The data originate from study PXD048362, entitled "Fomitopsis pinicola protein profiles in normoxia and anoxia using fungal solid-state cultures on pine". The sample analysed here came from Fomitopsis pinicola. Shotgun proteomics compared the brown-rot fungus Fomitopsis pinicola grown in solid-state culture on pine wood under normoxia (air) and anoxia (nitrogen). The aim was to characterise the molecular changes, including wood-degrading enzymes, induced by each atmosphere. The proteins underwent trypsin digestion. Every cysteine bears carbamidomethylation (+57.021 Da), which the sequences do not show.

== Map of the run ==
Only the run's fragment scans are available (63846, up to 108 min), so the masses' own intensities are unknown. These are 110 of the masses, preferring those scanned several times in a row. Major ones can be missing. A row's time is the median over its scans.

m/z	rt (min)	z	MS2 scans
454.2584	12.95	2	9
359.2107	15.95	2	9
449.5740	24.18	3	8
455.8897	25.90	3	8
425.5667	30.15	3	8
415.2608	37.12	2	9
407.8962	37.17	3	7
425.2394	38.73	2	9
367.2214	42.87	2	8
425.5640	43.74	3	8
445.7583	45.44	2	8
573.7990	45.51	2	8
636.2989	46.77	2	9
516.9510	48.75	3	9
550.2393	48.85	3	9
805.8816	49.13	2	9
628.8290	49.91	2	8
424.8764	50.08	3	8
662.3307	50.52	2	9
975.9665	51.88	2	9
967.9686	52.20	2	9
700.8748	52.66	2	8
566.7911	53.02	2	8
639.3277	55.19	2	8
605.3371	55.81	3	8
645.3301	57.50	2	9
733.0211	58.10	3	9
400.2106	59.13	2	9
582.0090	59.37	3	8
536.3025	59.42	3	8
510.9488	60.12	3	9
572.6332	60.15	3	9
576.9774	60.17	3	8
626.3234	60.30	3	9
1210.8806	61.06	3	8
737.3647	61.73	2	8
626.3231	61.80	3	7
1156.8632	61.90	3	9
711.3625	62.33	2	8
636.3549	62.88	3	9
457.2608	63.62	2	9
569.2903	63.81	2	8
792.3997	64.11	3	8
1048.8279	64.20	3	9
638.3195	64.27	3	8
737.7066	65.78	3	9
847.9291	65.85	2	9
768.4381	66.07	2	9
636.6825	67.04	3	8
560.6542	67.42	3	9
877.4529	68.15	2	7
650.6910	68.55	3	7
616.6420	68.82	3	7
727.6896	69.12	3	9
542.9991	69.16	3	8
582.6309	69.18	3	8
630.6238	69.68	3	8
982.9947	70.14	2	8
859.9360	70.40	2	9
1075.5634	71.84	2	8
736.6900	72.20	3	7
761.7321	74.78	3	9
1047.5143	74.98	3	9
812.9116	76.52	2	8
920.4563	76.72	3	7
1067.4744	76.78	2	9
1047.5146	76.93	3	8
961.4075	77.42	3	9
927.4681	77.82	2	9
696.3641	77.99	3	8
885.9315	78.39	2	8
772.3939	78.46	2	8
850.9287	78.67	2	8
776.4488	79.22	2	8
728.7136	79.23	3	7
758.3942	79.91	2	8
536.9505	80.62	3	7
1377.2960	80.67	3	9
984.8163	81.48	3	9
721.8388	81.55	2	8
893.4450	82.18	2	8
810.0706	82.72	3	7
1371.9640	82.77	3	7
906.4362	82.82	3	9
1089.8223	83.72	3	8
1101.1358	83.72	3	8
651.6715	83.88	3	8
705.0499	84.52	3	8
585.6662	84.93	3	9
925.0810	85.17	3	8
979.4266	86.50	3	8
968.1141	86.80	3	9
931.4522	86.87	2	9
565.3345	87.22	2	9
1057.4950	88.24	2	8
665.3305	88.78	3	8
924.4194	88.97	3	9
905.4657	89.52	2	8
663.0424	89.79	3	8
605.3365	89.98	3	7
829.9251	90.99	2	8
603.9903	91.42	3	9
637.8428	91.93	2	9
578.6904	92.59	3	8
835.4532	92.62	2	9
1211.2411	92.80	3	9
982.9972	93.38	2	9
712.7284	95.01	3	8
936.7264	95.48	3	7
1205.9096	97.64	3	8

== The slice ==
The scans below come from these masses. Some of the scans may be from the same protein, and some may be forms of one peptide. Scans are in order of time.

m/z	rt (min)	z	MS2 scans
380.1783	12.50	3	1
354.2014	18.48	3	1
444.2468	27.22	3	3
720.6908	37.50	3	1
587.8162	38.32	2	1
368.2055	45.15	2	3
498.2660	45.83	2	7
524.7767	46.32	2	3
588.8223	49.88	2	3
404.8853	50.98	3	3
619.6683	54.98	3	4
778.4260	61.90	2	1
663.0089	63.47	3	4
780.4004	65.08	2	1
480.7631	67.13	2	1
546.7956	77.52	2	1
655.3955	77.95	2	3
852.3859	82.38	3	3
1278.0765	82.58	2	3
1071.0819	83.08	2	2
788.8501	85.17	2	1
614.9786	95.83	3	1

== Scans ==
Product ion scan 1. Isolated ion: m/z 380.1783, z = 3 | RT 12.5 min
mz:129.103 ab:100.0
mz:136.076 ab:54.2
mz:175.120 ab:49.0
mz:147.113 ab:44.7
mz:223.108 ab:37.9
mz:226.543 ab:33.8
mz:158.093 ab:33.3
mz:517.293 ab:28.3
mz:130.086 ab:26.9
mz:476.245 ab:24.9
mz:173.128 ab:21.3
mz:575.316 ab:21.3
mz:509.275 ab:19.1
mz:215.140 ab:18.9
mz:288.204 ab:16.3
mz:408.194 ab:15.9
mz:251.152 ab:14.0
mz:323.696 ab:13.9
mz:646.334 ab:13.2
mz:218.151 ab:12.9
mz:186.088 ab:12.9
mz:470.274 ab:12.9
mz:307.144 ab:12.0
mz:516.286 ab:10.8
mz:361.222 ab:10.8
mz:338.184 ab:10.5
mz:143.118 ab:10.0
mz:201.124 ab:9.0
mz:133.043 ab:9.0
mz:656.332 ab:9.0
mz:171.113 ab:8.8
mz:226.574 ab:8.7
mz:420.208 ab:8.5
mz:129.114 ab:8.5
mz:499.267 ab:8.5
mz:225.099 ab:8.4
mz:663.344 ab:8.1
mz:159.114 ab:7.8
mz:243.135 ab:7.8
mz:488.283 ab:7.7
Proposed sequence: SLHYTETCK
How sure: 95%
Other possibilities: none
Protein: Cytochrome P450 (FOMPIDRAFT_1038997, S8DM97, Fomitopsis schrenkii)
Interpreted peaks: 147.113 [y1], 307.144 [y2], 408.194 [y3], 201.124 [b2], 338.184 [b3], 129.103 [y1-H2O], 130.086 [y1-NH3], 173.128 [a2], 133.043 [immonium C(cam)], 136.076 [immonium Y]

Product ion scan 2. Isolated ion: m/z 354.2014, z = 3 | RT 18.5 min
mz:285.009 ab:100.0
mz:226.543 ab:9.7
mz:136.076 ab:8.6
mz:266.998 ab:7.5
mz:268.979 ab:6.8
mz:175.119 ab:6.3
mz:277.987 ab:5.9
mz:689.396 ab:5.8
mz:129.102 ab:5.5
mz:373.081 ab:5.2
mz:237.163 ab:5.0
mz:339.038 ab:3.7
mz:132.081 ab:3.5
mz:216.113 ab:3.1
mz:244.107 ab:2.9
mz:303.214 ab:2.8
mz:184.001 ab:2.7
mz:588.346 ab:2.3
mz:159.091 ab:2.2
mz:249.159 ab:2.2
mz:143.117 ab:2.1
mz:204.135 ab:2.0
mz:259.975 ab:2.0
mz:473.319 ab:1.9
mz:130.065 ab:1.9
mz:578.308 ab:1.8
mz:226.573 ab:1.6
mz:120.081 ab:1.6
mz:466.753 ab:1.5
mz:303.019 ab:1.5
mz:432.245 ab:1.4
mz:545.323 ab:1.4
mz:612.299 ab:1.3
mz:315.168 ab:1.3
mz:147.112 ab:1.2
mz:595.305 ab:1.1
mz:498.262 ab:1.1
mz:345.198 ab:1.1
Proposed sequence: KGWTDGLKR
How sure: 90%
Other possibilities: none
Protein: Defective in cullin neddylation protein (FOMPIDRAFT_1051135, S8E141, Fomitopsis schrenkii)
Interpreted peaks: 175.119 [y1], 303.214 [y2], 473.319 [y4], 237.163 [y4(2+)], 588.346 [y5], 689.396 [y6], 345.198 [y6(2+)], 466.753 [y8(2+)], 159.091 [immonium W]

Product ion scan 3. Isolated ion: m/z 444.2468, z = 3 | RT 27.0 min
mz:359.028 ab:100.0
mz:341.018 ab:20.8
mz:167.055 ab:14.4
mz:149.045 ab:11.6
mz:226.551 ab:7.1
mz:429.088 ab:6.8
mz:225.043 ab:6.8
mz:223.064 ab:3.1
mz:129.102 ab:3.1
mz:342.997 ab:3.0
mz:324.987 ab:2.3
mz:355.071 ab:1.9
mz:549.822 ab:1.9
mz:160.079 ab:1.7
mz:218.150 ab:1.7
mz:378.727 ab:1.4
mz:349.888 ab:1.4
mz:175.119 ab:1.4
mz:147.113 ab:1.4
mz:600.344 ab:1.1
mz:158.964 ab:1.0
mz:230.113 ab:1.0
Proposed sequence: MTTQLPSQIRR
How sure: 90%
Other possibilities: none
Protein: Cytochrome P450 (FOMPIDRAFT_1038997, S8DM97, Fomitopsis schrenkii)
Interpreted peaks: 175.119 [y1], 378.727 [y6(2+)], 549.822 [y9(2+)], 600.344 [y10(2+)]

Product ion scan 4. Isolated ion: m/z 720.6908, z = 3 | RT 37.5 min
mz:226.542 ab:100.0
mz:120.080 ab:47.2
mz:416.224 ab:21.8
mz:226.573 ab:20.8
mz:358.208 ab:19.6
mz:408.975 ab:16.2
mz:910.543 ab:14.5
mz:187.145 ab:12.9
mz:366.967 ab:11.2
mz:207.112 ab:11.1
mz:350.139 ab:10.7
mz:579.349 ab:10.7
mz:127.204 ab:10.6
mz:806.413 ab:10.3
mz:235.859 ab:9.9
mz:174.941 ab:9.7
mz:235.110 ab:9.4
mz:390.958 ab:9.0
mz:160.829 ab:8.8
Proposed sequence: FSDEATGEEGVQPVRVTPGGK
How sure: 60%
Other possibilities: something else (40%)
Protein: Ribophorin II (FOMPIDRAFT_1030401, S8FGL5, Fomitopsis schrenkii), if the peptide is right
Interpreted peaks: 358.208 [y4], 910.543 [y9], 235.110 [b2], 350.139 [b3], 207.112 [a2], 120.080 [immonium F]

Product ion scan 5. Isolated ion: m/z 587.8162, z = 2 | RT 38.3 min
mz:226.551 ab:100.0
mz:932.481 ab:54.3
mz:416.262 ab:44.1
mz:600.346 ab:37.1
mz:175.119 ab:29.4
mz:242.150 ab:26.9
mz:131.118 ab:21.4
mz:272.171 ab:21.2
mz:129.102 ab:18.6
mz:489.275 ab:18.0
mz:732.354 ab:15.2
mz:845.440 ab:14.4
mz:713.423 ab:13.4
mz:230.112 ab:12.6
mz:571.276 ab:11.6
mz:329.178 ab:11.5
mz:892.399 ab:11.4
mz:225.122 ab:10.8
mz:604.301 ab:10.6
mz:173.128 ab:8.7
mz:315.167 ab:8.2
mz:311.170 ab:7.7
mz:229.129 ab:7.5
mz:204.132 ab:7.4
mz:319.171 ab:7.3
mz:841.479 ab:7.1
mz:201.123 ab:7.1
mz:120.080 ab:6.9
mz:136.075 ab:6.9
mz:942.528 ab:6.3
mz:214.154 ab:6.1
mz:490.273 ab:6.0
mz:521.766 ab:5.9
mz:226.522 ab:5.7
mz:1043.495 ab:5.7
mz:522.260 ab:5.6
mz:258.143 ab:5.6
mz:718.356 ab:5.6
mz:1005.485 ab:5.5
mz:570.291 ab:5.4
Proposed sequence: MTTQLPSQIR
How sure: 95%
Other possibilities: none
Protein: Cytochrome P450 (FOMPIDRAFT_1038997, S8DM97, Fomitopsis schrenkii)
Interpreted peaks: 175.119 [y1], 416.262 [y3], 600.346 [y5], 713.423 [y6], 841.479 [y7], 942.528 [y8]
Probably mixed in: LQSIQDAVSGR (2+), giving 242.150 [b2], 319.171 [y3], 329.178 [b3], 489.275 [y5], 604.301 [y6], 845.440 [y8], 932.481 [y9]

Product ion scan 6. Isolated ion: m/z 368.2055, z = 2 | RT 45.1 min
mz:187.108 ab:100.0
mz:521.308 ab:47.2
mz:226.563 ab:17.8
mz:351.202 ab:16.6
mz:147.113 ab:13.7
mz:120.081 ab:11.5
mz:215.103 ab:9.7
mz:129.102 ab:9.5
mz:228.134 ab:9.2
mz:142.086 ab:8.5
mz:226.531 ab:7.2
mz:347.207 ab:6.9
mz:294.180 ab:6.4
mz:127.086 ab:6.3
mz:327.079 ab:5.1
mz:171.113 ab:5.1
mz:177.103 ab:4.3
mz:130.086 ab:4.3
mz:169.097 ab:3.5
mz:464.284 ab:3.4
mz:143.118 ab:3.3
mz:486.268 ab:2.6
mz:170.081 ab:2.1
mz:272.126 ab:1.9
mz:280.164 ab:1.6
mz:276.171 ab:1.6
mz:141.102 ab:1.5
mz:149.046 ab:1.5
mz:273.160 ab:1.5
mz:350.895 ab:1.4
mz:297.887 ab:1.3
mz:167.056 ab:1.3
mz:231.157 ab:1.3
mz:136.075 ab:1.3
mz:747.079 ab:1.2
Proposed sequence: DVGLGFK
How sure: 99%
Other possibilities: none
Protein: Small ribosomal subunit protein uS17 N-terminal domain-containing protein (FOMPIDRAFT_1021997, S8EJF2, Fomitopsis schrenkii)
Interpreted peaks: 147.113 [y1], 294.180 [y2], 351.202 [y3], 464.284 [y4], 521.308 [y5], 215.103 [b2], 272.126 [b3], 129.102 [y1-H2O], 130.086 [y1-NH3], 276.171 [y2-H2O], 187.108 [a2], 143.118 [int GL-CO], 171.113 [int GL], 228.134 [int GLG], 120.081 [immonium F]

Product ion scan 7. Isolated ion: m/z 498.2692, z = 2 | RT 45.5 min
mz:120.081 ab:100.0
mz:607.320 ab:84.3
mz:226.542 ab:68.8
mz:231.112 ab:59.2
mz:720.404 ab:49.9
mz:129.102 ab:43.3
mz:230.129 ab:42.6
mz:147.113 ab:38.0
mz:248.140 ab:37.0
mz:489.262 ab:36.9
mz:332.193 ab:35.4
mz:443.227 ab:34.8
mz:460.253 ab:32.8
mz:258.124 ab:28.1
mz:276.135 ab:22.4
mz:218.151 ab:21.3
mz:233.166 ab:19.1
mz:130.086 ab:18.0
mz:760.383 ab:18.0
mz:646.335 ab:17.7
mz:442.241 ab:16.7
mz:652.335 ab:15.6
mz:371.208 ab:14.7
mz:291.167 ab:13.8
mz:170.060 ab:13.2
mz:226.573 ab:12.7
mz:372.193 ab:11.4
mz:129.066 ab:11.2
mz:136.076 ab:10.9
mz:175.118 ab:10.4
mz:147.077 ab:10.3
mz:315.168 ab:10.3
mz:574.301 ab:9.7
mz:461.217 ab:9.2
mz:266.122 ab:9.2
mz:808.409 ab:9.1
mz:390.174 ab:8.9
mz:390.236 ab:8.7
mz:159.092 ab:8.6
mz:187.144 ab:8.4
Proposed sequence: QFLFQNAK
How sure: 99%
Other possibilities: none
Protein: Small ribosomal subunit protein uS17 N-terminal domain-containing protein (FOMPIDRAFT_1021997, S8EJF2, Fomitopsis schrenkii)
Interpreted peaks: 147.113 [y1], 218.151 [y2], 332.193 [y3], 460.253 [y4], 607.320 [y5], 720.404 [y6], 276.135 [b2], 129.102 [y1-H2O], 130.086 [y1-NH3], 315.168 [y3-NH3], 442.241 [y4-H2O], 443.227 [y4-NH3], 258.124 [b2-H2O], 371.208 [b3-H2O], 372.193 [b3-NH3], 646.335 [b5-H2O], 760.383 [b6-H2O], 248.140 [a2], 489.262 [precursor-H2O(2+)], 390.174 [int FQN], 461.217 [int FQNA], 120.081 [immonium F]

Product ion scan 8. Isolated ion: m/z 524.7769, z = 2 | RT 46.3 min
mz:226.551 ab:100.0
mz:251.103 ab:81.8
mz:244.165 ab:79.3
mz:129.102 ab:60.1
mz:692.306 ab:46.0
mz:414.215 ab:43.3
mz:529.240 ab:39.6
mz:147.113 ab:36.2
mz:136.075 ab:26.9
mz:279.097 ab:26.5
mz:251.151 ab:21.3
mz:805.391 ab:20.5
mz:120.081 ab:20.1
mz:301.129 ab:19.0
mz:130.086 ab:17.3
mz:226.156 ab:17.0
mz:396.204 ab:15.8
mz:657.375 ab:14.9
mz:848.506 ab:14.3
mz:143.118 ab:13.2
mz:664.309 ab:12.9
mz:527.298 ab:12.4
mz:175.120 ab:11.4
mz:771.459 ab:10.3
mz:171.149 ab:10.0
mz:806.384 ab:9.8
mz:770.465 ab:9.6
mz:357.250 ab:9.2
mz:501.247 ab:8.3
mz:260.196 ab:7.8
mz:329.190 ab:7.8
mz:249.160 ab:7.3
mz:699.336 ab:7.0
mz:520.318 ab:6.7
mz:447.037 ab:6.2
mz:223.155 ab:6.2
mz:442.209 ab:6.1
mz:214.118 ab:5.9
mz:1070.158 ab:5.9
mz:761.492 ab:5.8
Proposed sequence: DYLHYIPK
How sure: 99%
Other possibilities: none
Protein: Small ribosomal subunit protein uS17 N-terminal domain-containing protein (FOMPIDRAFT_1021997, S8EJF2, Fomitopsis schrenkii)
Interpreted peaks: 147.113 [y1], 244.165 [y2], 357.250 [y3], 520.318 [y4], 657.375 [y5], 329.190 [y5(2+)], 770.465 [y6], 279.097 [b2], 529.240 [b4], 692.306 [b5], 805.391 [b6], 129.102 [y1-H2O], 130.086 [y1-NH3], 226.156 [y2-H2O], 251.103 [a2], 501.247 [a4], 664.309 [a5], 223.155 [int LH-CO], 251.151 [int LH], 301.129 [int HY], 414.215 [int YLH], 527.298 [int LHYI], 136.075 [immonium Y]

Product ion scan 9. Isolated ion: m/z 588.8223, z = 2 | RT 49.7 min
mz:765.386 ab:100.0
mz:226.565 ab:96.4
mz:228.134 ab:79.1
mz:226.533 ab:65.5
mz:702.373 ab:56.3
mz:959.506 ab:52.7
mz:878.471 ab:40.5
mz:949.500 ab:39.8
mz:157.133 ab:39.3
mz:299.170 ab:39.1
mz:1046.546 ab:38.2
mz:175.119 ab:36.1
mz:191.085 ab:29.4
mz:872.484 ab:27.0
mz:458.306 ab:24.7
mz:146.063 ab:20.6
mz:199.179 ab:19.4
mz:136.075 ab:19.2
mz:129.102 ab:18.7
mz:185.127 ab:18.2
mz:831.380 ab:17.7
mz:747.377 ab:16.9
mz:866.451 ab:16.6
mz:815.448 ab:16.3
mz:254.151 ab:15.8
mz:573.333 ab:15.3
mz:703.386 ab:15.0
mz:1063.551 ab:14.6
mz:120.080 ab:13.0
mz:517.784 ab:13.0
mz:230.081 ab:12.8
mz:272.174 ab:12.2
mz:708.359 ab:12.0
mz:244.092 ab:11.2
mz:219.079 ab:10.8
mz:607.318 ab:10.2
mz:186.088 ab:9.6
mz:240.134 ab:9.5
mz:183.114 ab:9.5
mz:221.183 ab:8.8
Proposed sequence: LNALGTTSFPR
How sure: 99%
Other possibilities: none
Protein: Cytochrome P450 (FOMPIDRAFT_1038997, S8DM97, Fomitopsis schrenkii)
Interpreted peaks: 175.119 [y1], 272.174 [y2], 607.318 [y5], 708.359 [y6], 765.386 [y7], 878.471 [y8], 949.500 [y9], 1063.551 [y10], 228.134 [b2], 299.170 [b3], 747.377 [y7-H2O], 157.133 [int AL-CO], 185.127 [int AL], 186.088 [int NA], 120.080 [immonium F]
Probably mixed in: MSSGIEDAVLR (2+), giving 219.079 [b2], 458.306 [y4], 573.333 [y5], 702.373 [y6], 872.484 [y8], 1046.546 [y10]

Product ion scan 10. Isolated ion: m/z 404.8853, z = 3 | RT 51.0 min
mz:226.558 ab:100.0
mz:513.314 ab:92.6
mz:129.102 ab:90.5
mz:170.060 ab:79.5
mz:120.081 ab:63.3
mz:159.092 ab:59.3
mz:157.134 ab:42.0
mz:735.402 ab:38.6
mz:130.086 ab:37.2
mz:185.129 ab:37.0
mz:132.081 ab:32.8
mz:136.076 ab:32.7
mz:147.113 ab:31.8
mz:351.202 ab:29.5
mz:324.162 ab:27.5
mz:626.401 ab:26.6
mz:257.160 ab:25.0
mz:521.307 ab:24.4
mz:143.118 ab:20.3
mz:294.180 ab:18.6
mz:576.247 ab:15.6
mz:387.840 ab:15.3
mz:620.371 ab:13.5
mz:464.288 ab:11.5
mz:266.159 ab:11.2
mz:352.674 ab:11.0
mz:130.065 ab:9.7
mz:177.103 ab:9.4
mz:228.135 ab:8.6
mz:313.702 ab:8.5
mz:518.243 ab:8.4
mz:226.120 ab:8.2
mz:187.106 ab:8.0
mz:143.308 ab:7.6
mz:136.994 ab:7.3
Compared with scan 6, this peptide measures about 477.24 Da heavier. Shared peaks include scan 6's y1, y2, y3, y4 and y5.
Proposed sequence: WYKDVGLGFK
How sure: 99%
Other possibilities: none
Protein: Small ribosomal subunit protein uS17 N-terminal domain-containing protein (FOMPIDRAFT_1021997, S8EJF2, Fomitopsis schrenkii)
Interpreted peaks: 147.113 [y1], 294.180 [y2], 351.202 [y3], 464.288 [y4], 521.307 [y5], 620.371 [y6], 735.402 [y7], 129.102 [y1-H2O], 130.086 [y1-NH3], 576.247 [b4-NH3], 228.135 [int GLG], 120.081 [immonium F], 136.076 [immonium Y], 159.092 [immonium W]

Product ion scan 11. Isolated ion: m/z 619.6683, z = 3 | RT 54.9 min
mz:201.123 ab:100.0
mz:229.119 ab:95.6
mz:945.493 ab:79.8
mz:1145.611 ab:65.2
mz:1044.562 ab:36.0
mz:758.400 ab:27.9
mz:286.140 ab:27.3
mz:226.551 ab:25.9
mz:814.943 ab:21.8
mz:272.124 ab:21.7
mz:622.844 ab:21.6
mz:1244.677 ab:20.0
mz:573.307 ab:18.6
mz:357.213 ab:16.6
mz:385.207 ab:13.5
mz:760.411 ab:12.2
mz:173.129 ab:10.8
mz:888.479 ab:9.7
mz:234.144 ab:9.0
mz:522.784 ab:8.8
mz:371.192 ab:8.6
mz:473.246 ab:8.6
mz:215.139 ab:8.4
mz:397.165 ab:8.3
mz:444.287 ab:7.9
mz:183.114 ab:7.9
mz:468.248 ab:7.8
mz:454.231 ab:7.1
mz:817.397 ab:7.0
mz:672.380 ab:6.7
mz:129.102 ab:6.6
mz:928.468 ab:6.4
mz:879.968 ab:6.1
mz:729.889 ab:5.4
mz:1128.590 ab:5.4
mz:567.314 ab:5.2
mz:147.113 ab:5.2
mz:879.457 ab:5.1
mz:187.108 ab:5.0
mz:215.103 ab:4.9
Proposed sequence: VELGDVVTVGQCRPLSK
How sure: 99%
Other possibilities: none
Protein: Small ribosomal subunit protein uS17 N-terminal domain-containing protein (FOMPIDRAFT_1021997, S8EJF2, Fomitopsis schrenkii)
Interpreted peaks: 147.113 [y1], 234.144 [y2], 444.287 [y4], 760.411 [y6], 888.479 [y7], 945.493 [y8], 473.246 [y8(2+)], 1044.562 [y9], 522.784 [y9(2+)], 1145.611 [y10], 573.307 [y10(2+)], 1244.677 [y11], 622.844 [y11(2+)], 672.380 [y12(2+)], 729.889 [y13(2+)], 758.400 [y14(2+)], 814.943 [y15(2+)], 879.457 [y16(2+)], 229.119 [b2], 129.102 [y1-H2O], 928.468 [y8-NH3], 1128.590 [y10-NH3], 201.123 [a2], 187.108 [int DV-CO], 215.103 [int DV], 272.124 [int GDV], 286.140 [int LGD], 357.213 [int VTVG], 371.192 [int GDVV], 385.207 [int LGDV]

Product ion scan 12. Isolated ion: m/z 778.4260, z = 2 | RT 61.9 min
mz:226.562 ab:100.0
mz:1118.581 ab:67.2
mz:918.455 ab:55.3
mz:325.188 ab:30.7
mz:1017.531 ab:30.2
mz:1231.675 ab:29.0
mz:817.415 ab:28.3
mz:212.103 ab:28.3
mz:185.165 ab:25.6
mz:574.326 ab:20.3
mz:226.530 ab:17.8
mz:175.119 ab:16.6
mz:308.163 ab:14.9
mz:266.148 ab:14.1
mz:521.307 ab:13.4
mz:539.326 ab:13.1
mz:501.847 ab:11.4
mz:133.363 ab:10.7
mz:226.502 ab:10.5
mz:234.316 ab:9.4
Proposed sequence: NPLLTVTGADASQLR
How sure: 99%
Other possibilities: none
Protein: Ribophorin II (FOMPIDRAFT_1030401, S8FGL5, Fomitopsis schrenkii)
Interpreted peaks: 175.119 [y1], 574.326 [y5], 817.415 [y8], 918.455 [y9], 1017.531 [y10], 1118.581 [y11], 1231.675 [y12], 212.103 [b2], 325.188 [b3], 539.326 [b5], 308.163 [b3-NH3], 521.307 [b5-H2O]

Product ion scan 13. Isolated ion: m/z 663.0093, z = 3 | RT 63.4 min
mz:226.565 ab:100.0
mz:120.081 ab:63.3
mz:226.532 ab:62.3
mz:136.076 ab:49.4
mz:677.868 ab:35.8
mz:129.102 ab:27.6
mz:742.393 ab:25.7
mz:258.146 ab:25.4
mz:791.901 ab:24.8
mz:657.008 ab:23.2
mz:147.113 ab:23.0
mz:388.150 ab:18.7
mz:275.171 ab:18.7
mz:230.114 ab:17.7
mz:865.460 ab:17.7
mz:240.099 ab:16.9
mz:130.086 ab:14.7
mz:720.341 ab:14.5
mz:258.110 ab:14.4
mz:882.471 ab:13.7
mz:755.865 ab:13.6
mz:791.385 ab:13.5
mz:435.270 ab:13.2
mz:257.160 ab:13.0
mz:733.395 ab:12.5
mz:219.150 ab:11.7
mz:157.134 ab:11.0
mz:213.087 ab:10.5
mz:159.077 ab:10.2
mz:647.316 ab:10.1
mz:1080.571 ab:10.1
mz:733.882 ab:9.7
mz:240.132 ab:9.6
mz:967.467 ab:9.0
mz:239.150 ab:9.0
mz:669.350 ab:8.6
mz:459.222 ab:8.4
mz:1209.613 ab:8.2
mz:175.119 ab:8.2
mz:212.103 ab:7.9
Proposed sequence: QEFVEPLREEAEAAIQK
How sure: 90%
Other possibilities: none
Protein: Cytochrome P450 (FOMPIDRAFT_1038997, S8DM97, Fomitopsis schrenkii)
Interpreted peaks: 147.113 [y1], 275.171 [y2], 677.868 [y12(2+)], 742.393 [y13(2+)], 865.460 [y15(2+)], 258.110 [b2], 129.102 [y1-H2O], 130.086 [y1-NH3], 257.160 [y2-H2O], 258.146 [y2-NH3], 669.350 [y12-NH3(2+)], 733.395 [y13-H2O(2+)], 733.882 [y13-NH3(2+)], 240.099 [b2-H2O], 388.150 [b3-NH3], 720.341 [b12-H2O(2+)], 755.865 [b13-H2O(2+)], 791.385 [b14-H2O(2+)], 230.114 [a2], 657.008 [precursor-H2O(3+)], 120.081 [immonium F]

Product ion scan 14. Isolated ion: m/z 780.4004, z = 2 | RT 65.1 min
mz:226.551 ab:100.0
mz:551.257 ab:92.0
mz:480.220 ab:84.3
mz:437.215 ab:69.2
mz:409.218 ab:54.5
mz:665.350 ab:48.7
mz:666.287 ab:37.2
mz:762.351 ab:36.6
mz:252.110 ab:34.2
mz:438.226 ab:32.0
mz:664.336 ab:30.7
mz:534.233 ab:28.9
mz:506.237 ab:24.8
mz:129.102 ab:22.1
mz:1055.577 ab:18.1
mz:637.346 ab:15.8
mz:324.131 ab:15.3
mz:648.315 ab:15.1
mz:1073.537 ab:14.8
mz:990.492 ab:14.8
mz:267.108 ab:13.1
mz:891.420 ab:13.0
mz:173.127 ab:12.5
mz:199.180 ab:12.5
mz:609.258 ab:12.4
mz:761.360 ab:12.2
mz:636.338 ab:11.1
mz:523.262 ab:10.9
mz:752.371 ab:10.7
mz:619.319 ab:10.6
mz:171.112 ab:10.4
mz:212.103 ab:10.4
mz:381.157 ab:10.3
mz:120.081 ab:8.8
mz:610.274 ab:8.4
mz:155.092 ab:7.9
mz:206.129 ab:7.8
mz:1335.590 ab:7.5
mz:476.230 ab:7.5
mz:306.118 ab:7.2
Proposed sequence: none found

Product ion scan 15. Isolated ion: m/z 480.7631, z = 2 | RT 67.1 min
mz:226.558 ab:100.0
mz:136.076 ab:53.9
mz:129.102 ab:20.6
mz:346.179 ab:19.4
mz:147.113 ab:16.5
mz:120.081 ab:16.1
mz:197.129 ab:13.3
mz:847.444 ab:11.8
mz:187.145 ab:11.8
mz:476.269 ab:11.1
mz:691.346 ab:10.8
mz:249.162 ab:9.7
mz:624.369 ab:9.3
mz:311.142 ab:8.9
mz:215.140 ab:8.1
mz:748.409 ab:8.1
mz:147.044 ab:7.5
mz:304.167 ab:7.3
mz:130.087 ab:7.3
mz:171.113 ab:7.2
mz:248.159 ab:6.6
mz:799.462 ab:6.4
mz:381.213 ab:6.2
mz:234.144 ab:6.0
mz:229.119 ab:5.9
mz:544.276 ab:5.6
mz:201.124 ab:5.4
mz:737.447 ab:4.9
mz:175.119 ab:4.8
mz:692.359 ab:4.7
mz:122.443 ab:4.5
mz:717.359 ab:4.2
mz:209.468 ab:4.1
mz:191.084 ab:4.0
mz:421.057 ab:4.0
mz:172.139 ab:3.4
Proposed sequence: LGVFYFSK
How sure: 99%
Other possibilities: none
Protein: Fe2OG dioxygenase domain-containing protein (FOMPIDRAFT_1048331, S8EFN8, Fomitopsis schrenkii)
Interpreted peaks: 147.113 [y1], 234.144 [y2], 381.213 [y3], 544.276 [y4], 691.346 [y5], 346.179 [y5(2+)], 171.113 [b2], 129.102 [y1-H2O], 130.087 [y1-NH3], 304.167 [int GVF], 120.081 [immonium F], 136.076 [immonium Y]

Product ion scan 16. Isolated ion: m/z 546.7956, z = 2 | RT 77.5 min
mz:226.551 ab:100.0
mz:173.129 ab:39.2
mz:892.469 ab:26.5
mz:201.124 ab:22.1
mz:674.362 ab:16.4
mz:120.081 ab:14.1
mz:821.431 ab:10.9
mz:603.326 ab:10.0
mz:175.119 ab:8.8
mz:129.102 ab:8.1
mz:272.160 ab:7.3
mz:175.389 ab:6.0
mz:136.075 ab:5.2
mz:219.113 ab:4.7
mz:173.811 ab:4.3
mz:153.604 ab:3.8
Proposed sequence: SLAFAWIER
How sure: 99%
Other possibilities: none
Protein: ubiquitinyl hydrolase 1 (FOMPIDRAFT_1148232, S8E2C4, Fomitopsis schrenkii)
Interpreted peaks: 175.119 [y1], 603.326 [y4], 674.362 [y5], 821.431 [y6], 892.469 [y7], 201.124 [b2], 272.160 [b3], 173.129 [a2], 219.113 [int AF], 120.081 [immonium F]

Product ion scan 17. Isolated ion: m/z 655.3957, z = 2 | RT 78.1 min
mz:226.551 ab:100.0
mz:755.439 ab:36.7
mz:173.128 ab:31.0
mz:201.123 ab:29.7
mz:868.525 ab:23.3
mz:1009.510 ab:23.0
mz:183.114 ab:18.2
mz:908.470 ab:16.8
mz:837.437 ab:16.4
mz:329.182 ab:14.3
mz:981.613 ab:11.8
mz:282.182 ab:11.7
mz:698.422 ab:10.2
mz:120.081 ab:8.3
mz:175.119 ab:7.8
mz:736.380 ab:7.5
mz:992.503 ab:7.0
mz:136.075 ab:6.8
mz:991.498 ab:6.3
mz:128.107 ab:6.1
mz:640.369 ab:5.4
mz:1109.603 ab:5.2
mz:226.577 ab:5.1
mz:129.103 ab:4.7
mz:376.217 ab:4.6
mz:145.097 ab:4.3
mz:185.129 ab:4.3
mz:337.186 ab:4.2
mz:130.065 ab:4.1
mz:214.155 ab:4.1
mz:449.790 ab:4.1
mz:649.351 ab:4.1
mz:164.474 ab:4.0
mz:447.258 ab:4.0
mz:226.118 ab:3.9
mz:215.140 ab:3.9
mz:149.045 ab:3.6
Proposed sequence: SLQILGPIIAER
How sure: 99%
Other possibilities: none
Protein: Cytochrome P450 (FOMPIDRAFT_1038997, S8DM97, Fomitopsis schrenkii)
Interpreted peaks: 175.119 [y1], 698.422 [y6], 755.439 [y7], 868.525 [y8], 981.613 [y9], 201.123 [b2], 329.182 [b3], 183.114 [b2-H2O], 173.128 [a2]

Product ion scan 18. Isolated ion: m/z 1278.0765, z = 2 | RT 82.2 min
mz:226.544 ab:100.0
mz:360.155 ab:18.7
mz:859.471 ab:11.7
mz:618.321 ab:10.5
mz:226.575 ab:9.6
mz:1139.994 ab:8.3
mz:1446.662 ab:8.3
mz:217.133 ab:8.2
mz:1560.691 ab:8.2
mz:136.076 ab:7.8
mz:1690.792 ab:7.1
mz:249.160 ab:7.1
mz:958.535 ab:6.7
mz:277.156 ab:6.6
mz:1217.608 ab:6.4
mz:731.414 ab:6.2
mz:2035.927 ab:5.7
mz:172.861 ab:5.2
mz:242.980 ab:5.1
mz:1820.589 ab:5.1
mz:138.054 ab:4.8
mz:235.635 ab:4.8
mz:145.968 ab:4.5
Proposed sequence: LYPFDTDENDEEEVQLNESIR
How sure: 90%
Other possibilities: none
Protein: Cell division/GTP binding protein (DAEQUDRAFT_745065, A0A165QRJ4, Daedalea quercina)
Interpreted peaks: 618.321 [y5], 731.414 [y6], 859.471 [y7], 958.535 [y8], 1139.994 [y19(2+)], 277.156 [b2], 249.160 [a2], 360.155 [int PFD], 136.076 [immonium Y]

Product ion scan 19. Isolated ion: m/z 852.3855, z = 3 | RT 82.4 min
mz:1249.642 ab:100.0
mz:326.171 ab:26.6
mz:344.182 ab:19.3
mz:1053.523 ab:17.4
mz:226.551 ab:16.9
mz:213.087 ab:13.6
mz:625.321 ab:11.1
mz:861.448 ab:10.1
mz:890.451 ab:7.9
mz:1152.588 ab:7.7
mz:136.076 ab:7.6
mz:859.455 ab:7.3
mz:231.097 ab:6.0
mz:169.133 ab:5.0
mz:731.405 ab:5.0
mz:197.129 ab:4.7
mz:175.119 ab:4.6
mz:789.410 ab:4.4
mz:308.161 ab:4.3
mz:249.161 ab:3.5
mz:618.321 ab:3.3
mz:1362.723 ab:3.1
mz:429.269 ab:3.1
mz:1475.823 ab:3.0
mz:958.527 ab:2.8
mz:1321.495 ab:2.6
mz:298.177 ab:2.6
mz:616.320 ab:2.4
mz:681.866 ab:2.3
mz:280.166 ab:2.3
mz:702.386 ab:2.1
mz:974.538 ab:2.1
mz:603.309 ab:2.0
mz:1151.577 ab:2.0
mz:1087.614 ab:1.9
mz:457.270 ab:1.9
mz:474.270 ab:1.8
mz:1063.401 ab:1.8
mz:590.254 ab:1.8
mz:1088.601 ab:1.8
Same neutral mass as scan 18, at another charge and at about the same time. The peaks in common include that scan's y5, y6, y7 and y8.
Proposed sequence: LYPFDTDENDEEEVQLNESIR
How sure: 90%
Other possibilities: none
Protein: Cell division/GTP binding protein (DAEQUDRAFT_745065, A0A165QRJ4, Daedalea quercina)
Interpreted peaks: 175.119 [y1], 618.321 [y5], 731.405 [y6], 859.455 [y7], 958.527 [y8], 249.161 [a2], 136.076 [immonium Y]

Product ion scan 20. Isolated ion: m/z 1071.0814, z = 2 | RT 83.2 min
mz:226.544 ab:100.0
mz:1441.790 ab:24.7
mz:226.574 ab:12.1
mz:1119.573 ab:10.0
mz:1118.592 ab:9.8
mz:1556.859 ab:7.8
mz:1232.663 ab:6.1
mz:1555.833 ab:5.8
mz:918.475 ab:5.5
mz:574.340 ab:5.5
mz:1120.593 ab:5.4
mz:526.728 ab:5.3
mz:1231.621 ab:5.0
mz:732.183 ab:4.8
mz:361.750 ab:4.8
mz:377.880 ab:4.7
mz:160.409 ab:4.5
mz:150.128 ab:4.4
Relative to scan 12, this peptide measures about 585.31 Da heavier. The peaks in common include that scan's y5, y9 and y11.
Proposed sequence: ASLSVQNPLLTVTGADASQLR
How sure: 90%
Other possibilities: none
Protein: Ribophorin II (FOMPIDRAFT_1030401, S8FGL5, Fomitopsis schrenkii)
Interpreted peaks: 574.340 [y5], 918.475 [y9], 1118.592 [y11], 1441.790 [y14], 1555.833 [y15]

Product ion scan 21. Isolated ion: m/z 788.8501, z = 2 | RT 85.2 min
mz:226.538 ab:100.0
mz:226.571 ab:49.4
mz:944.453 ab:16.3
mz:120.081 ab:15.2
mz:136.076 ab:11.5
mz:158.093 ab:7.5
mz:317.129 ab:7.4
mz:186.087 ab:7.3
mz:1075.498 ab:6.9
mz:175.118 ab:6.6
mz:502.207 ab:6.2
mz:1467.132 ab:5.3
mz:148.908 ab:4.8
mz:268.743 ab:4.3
Proposed sequence: NAMNAMPFSDGFFK
How sure: 90%
Other possibilities: none
Protein: Cytochrome P450 (FOMPIDRAFT_1038997, S8DM97, Fomitopsis schrenkii)
Interpreted peaks: 944.453 [y8], 1075.498 [y9], 186.087 [b2], 317.129 [b3], 502.207 [b5], 158.093 [a2], 120.081 [immonium F]

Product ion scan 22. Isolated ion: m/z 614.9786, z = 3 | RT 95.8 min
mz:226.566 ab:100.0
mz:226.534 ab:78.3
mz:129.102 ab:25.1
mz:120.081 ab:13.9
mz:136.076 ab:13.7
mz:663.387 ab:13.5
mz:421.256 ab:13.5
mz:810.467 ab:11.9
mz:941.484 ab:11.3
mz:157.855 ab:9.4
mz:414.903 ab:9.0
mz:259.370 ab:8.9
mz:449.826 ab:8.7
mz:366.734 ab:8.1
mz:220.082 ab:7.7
Proposed sequence: GVSKDTWQMFLEFVR
How sure: 60%
Other possibilities: something else (40%)
Protein: Defective in cullin neddylation protein (FOMPIDRAFT_1051135, S8E141, Fomitopsis schrenkii), if the peptide is right
Interpreted peaks: 421.256 [y3], 663.387 [y5], 941.484 [y7], 129.102 [a2], 120.081 [immonium F]

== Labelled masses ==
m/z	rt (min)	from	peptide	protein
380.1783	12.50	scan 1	SLHYTETCK	Cytochrome P450 (S8DM97)
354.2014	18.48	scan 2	KGWTDGLKR	Defective in cullin neddylation protein (S8E141)
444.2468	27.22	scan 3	MTTQLPSQIRR	Cytochrome P450 (S8DM97)
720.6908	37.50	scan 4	FSDEATGEEGVQPVRVTPGGK (uncertain)	Ribophorin II (S8FGL5), if the peptide is right
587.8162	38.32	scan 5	MTTQLPSQIR	Cytochrome P450 (S8DM97)
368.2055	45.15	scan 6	DVGLGFK	Small ribosomal subunit protein uS17 N-terminal domain-containing protein (S8EJF2)
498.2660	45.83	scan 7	QFLFQNAK	Small ribosomal subunit protein uS17 N-terminal domain-containing protein (S8EJF2)
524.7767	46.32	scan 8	DYLHYIPK	Small ribosomal subunit protein uS17 N-terminal domain-containing protein (S8EJF2)
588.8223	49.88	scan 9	LNALGTTSFPR	Cytochrome P450 (S8DM97)
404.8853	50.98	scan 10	WYKDVGLGFK	Small ribosomal subunit protein uS17 N-terminal domain-containing protein (S8EJF2)
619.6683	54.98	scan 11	VELGDVVTVGQCRPLSK	Small ribosomal subunit protein uS17 N-terminal domain-containing protein (S8EJF2)
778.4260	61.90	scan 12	NPLLTVTGADASQLR	Ribophorin II (S8FGL5)
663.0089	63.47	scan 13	QEFVEPLREEAEAAIQK	Cytochrome P450 (S8DM97)
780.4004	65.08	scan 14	unknown	-
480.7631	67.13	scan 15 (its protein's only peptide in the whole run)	LGVFYFSK	Fe2OG dioxygenase domain-containing protein (S8EFN8) (rests on one peptide)
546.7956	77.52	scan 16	SLAFAWIER	ubiquitinyl hydrolase 1 (S8E2C4)
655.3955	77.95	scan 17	SLQILGPIIAER	Cytochrome P450 (S8DM97)
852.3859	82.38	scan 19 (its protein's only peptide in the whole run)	LYPFDTDENDEEEVQLNESIR	Cell division/GTP binding protein (A0A165QRJ4) (rests on one peptide)
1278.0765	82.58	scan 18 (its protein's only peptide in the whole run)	LYPFDTDENDEEEVQLNESIR	Cell division/GTP binding protein (A0A165QRJ4) (rests on one peptide)
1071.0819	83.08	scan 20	ASLSVQNPLLTVTGADASQLR	Ribophorin II (S8FGL5)
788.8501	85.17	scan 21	NAMNAMPFSDGFFK	Cytochrome P450 (S8DM97)
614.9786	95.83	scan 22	GVSKDTWQMFLEFVR (uncertain)	Defective in cullin neddylation protein (S8E141), if the peptide is right

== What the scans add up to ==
- Scans 1, 3, 5, 9, 13, 17 and 21: 7 peptides of Cytochrome P450 (FOMPIDRAFT_1038997, S8DM97, Fomitopsis schrenkii). These scans cover residues 230-238, 265-287, 355-371, 377-390 and 395-405 of its 541 residues.
- Scans 6, 7, 8, 10 and 11: 5 peptides of Small ribosomal subunit protein uS17 N-terminal domain-containing protein (FOMPIDRAFT_1021997, S8EJF2, Fomitopsis schrenkii). These scans cover residues 13-20, 34-43, 89-96 and 117-133 of its 155 residues.
- Scans 12 and 20: 2 peptides of Ribophorin II (FOMPIDRAFT_1030401, S8FGL5, Fomitopsis schrenkii). These scans cover residues 20-40 of its 270 residues. Scan 4 may belong here too.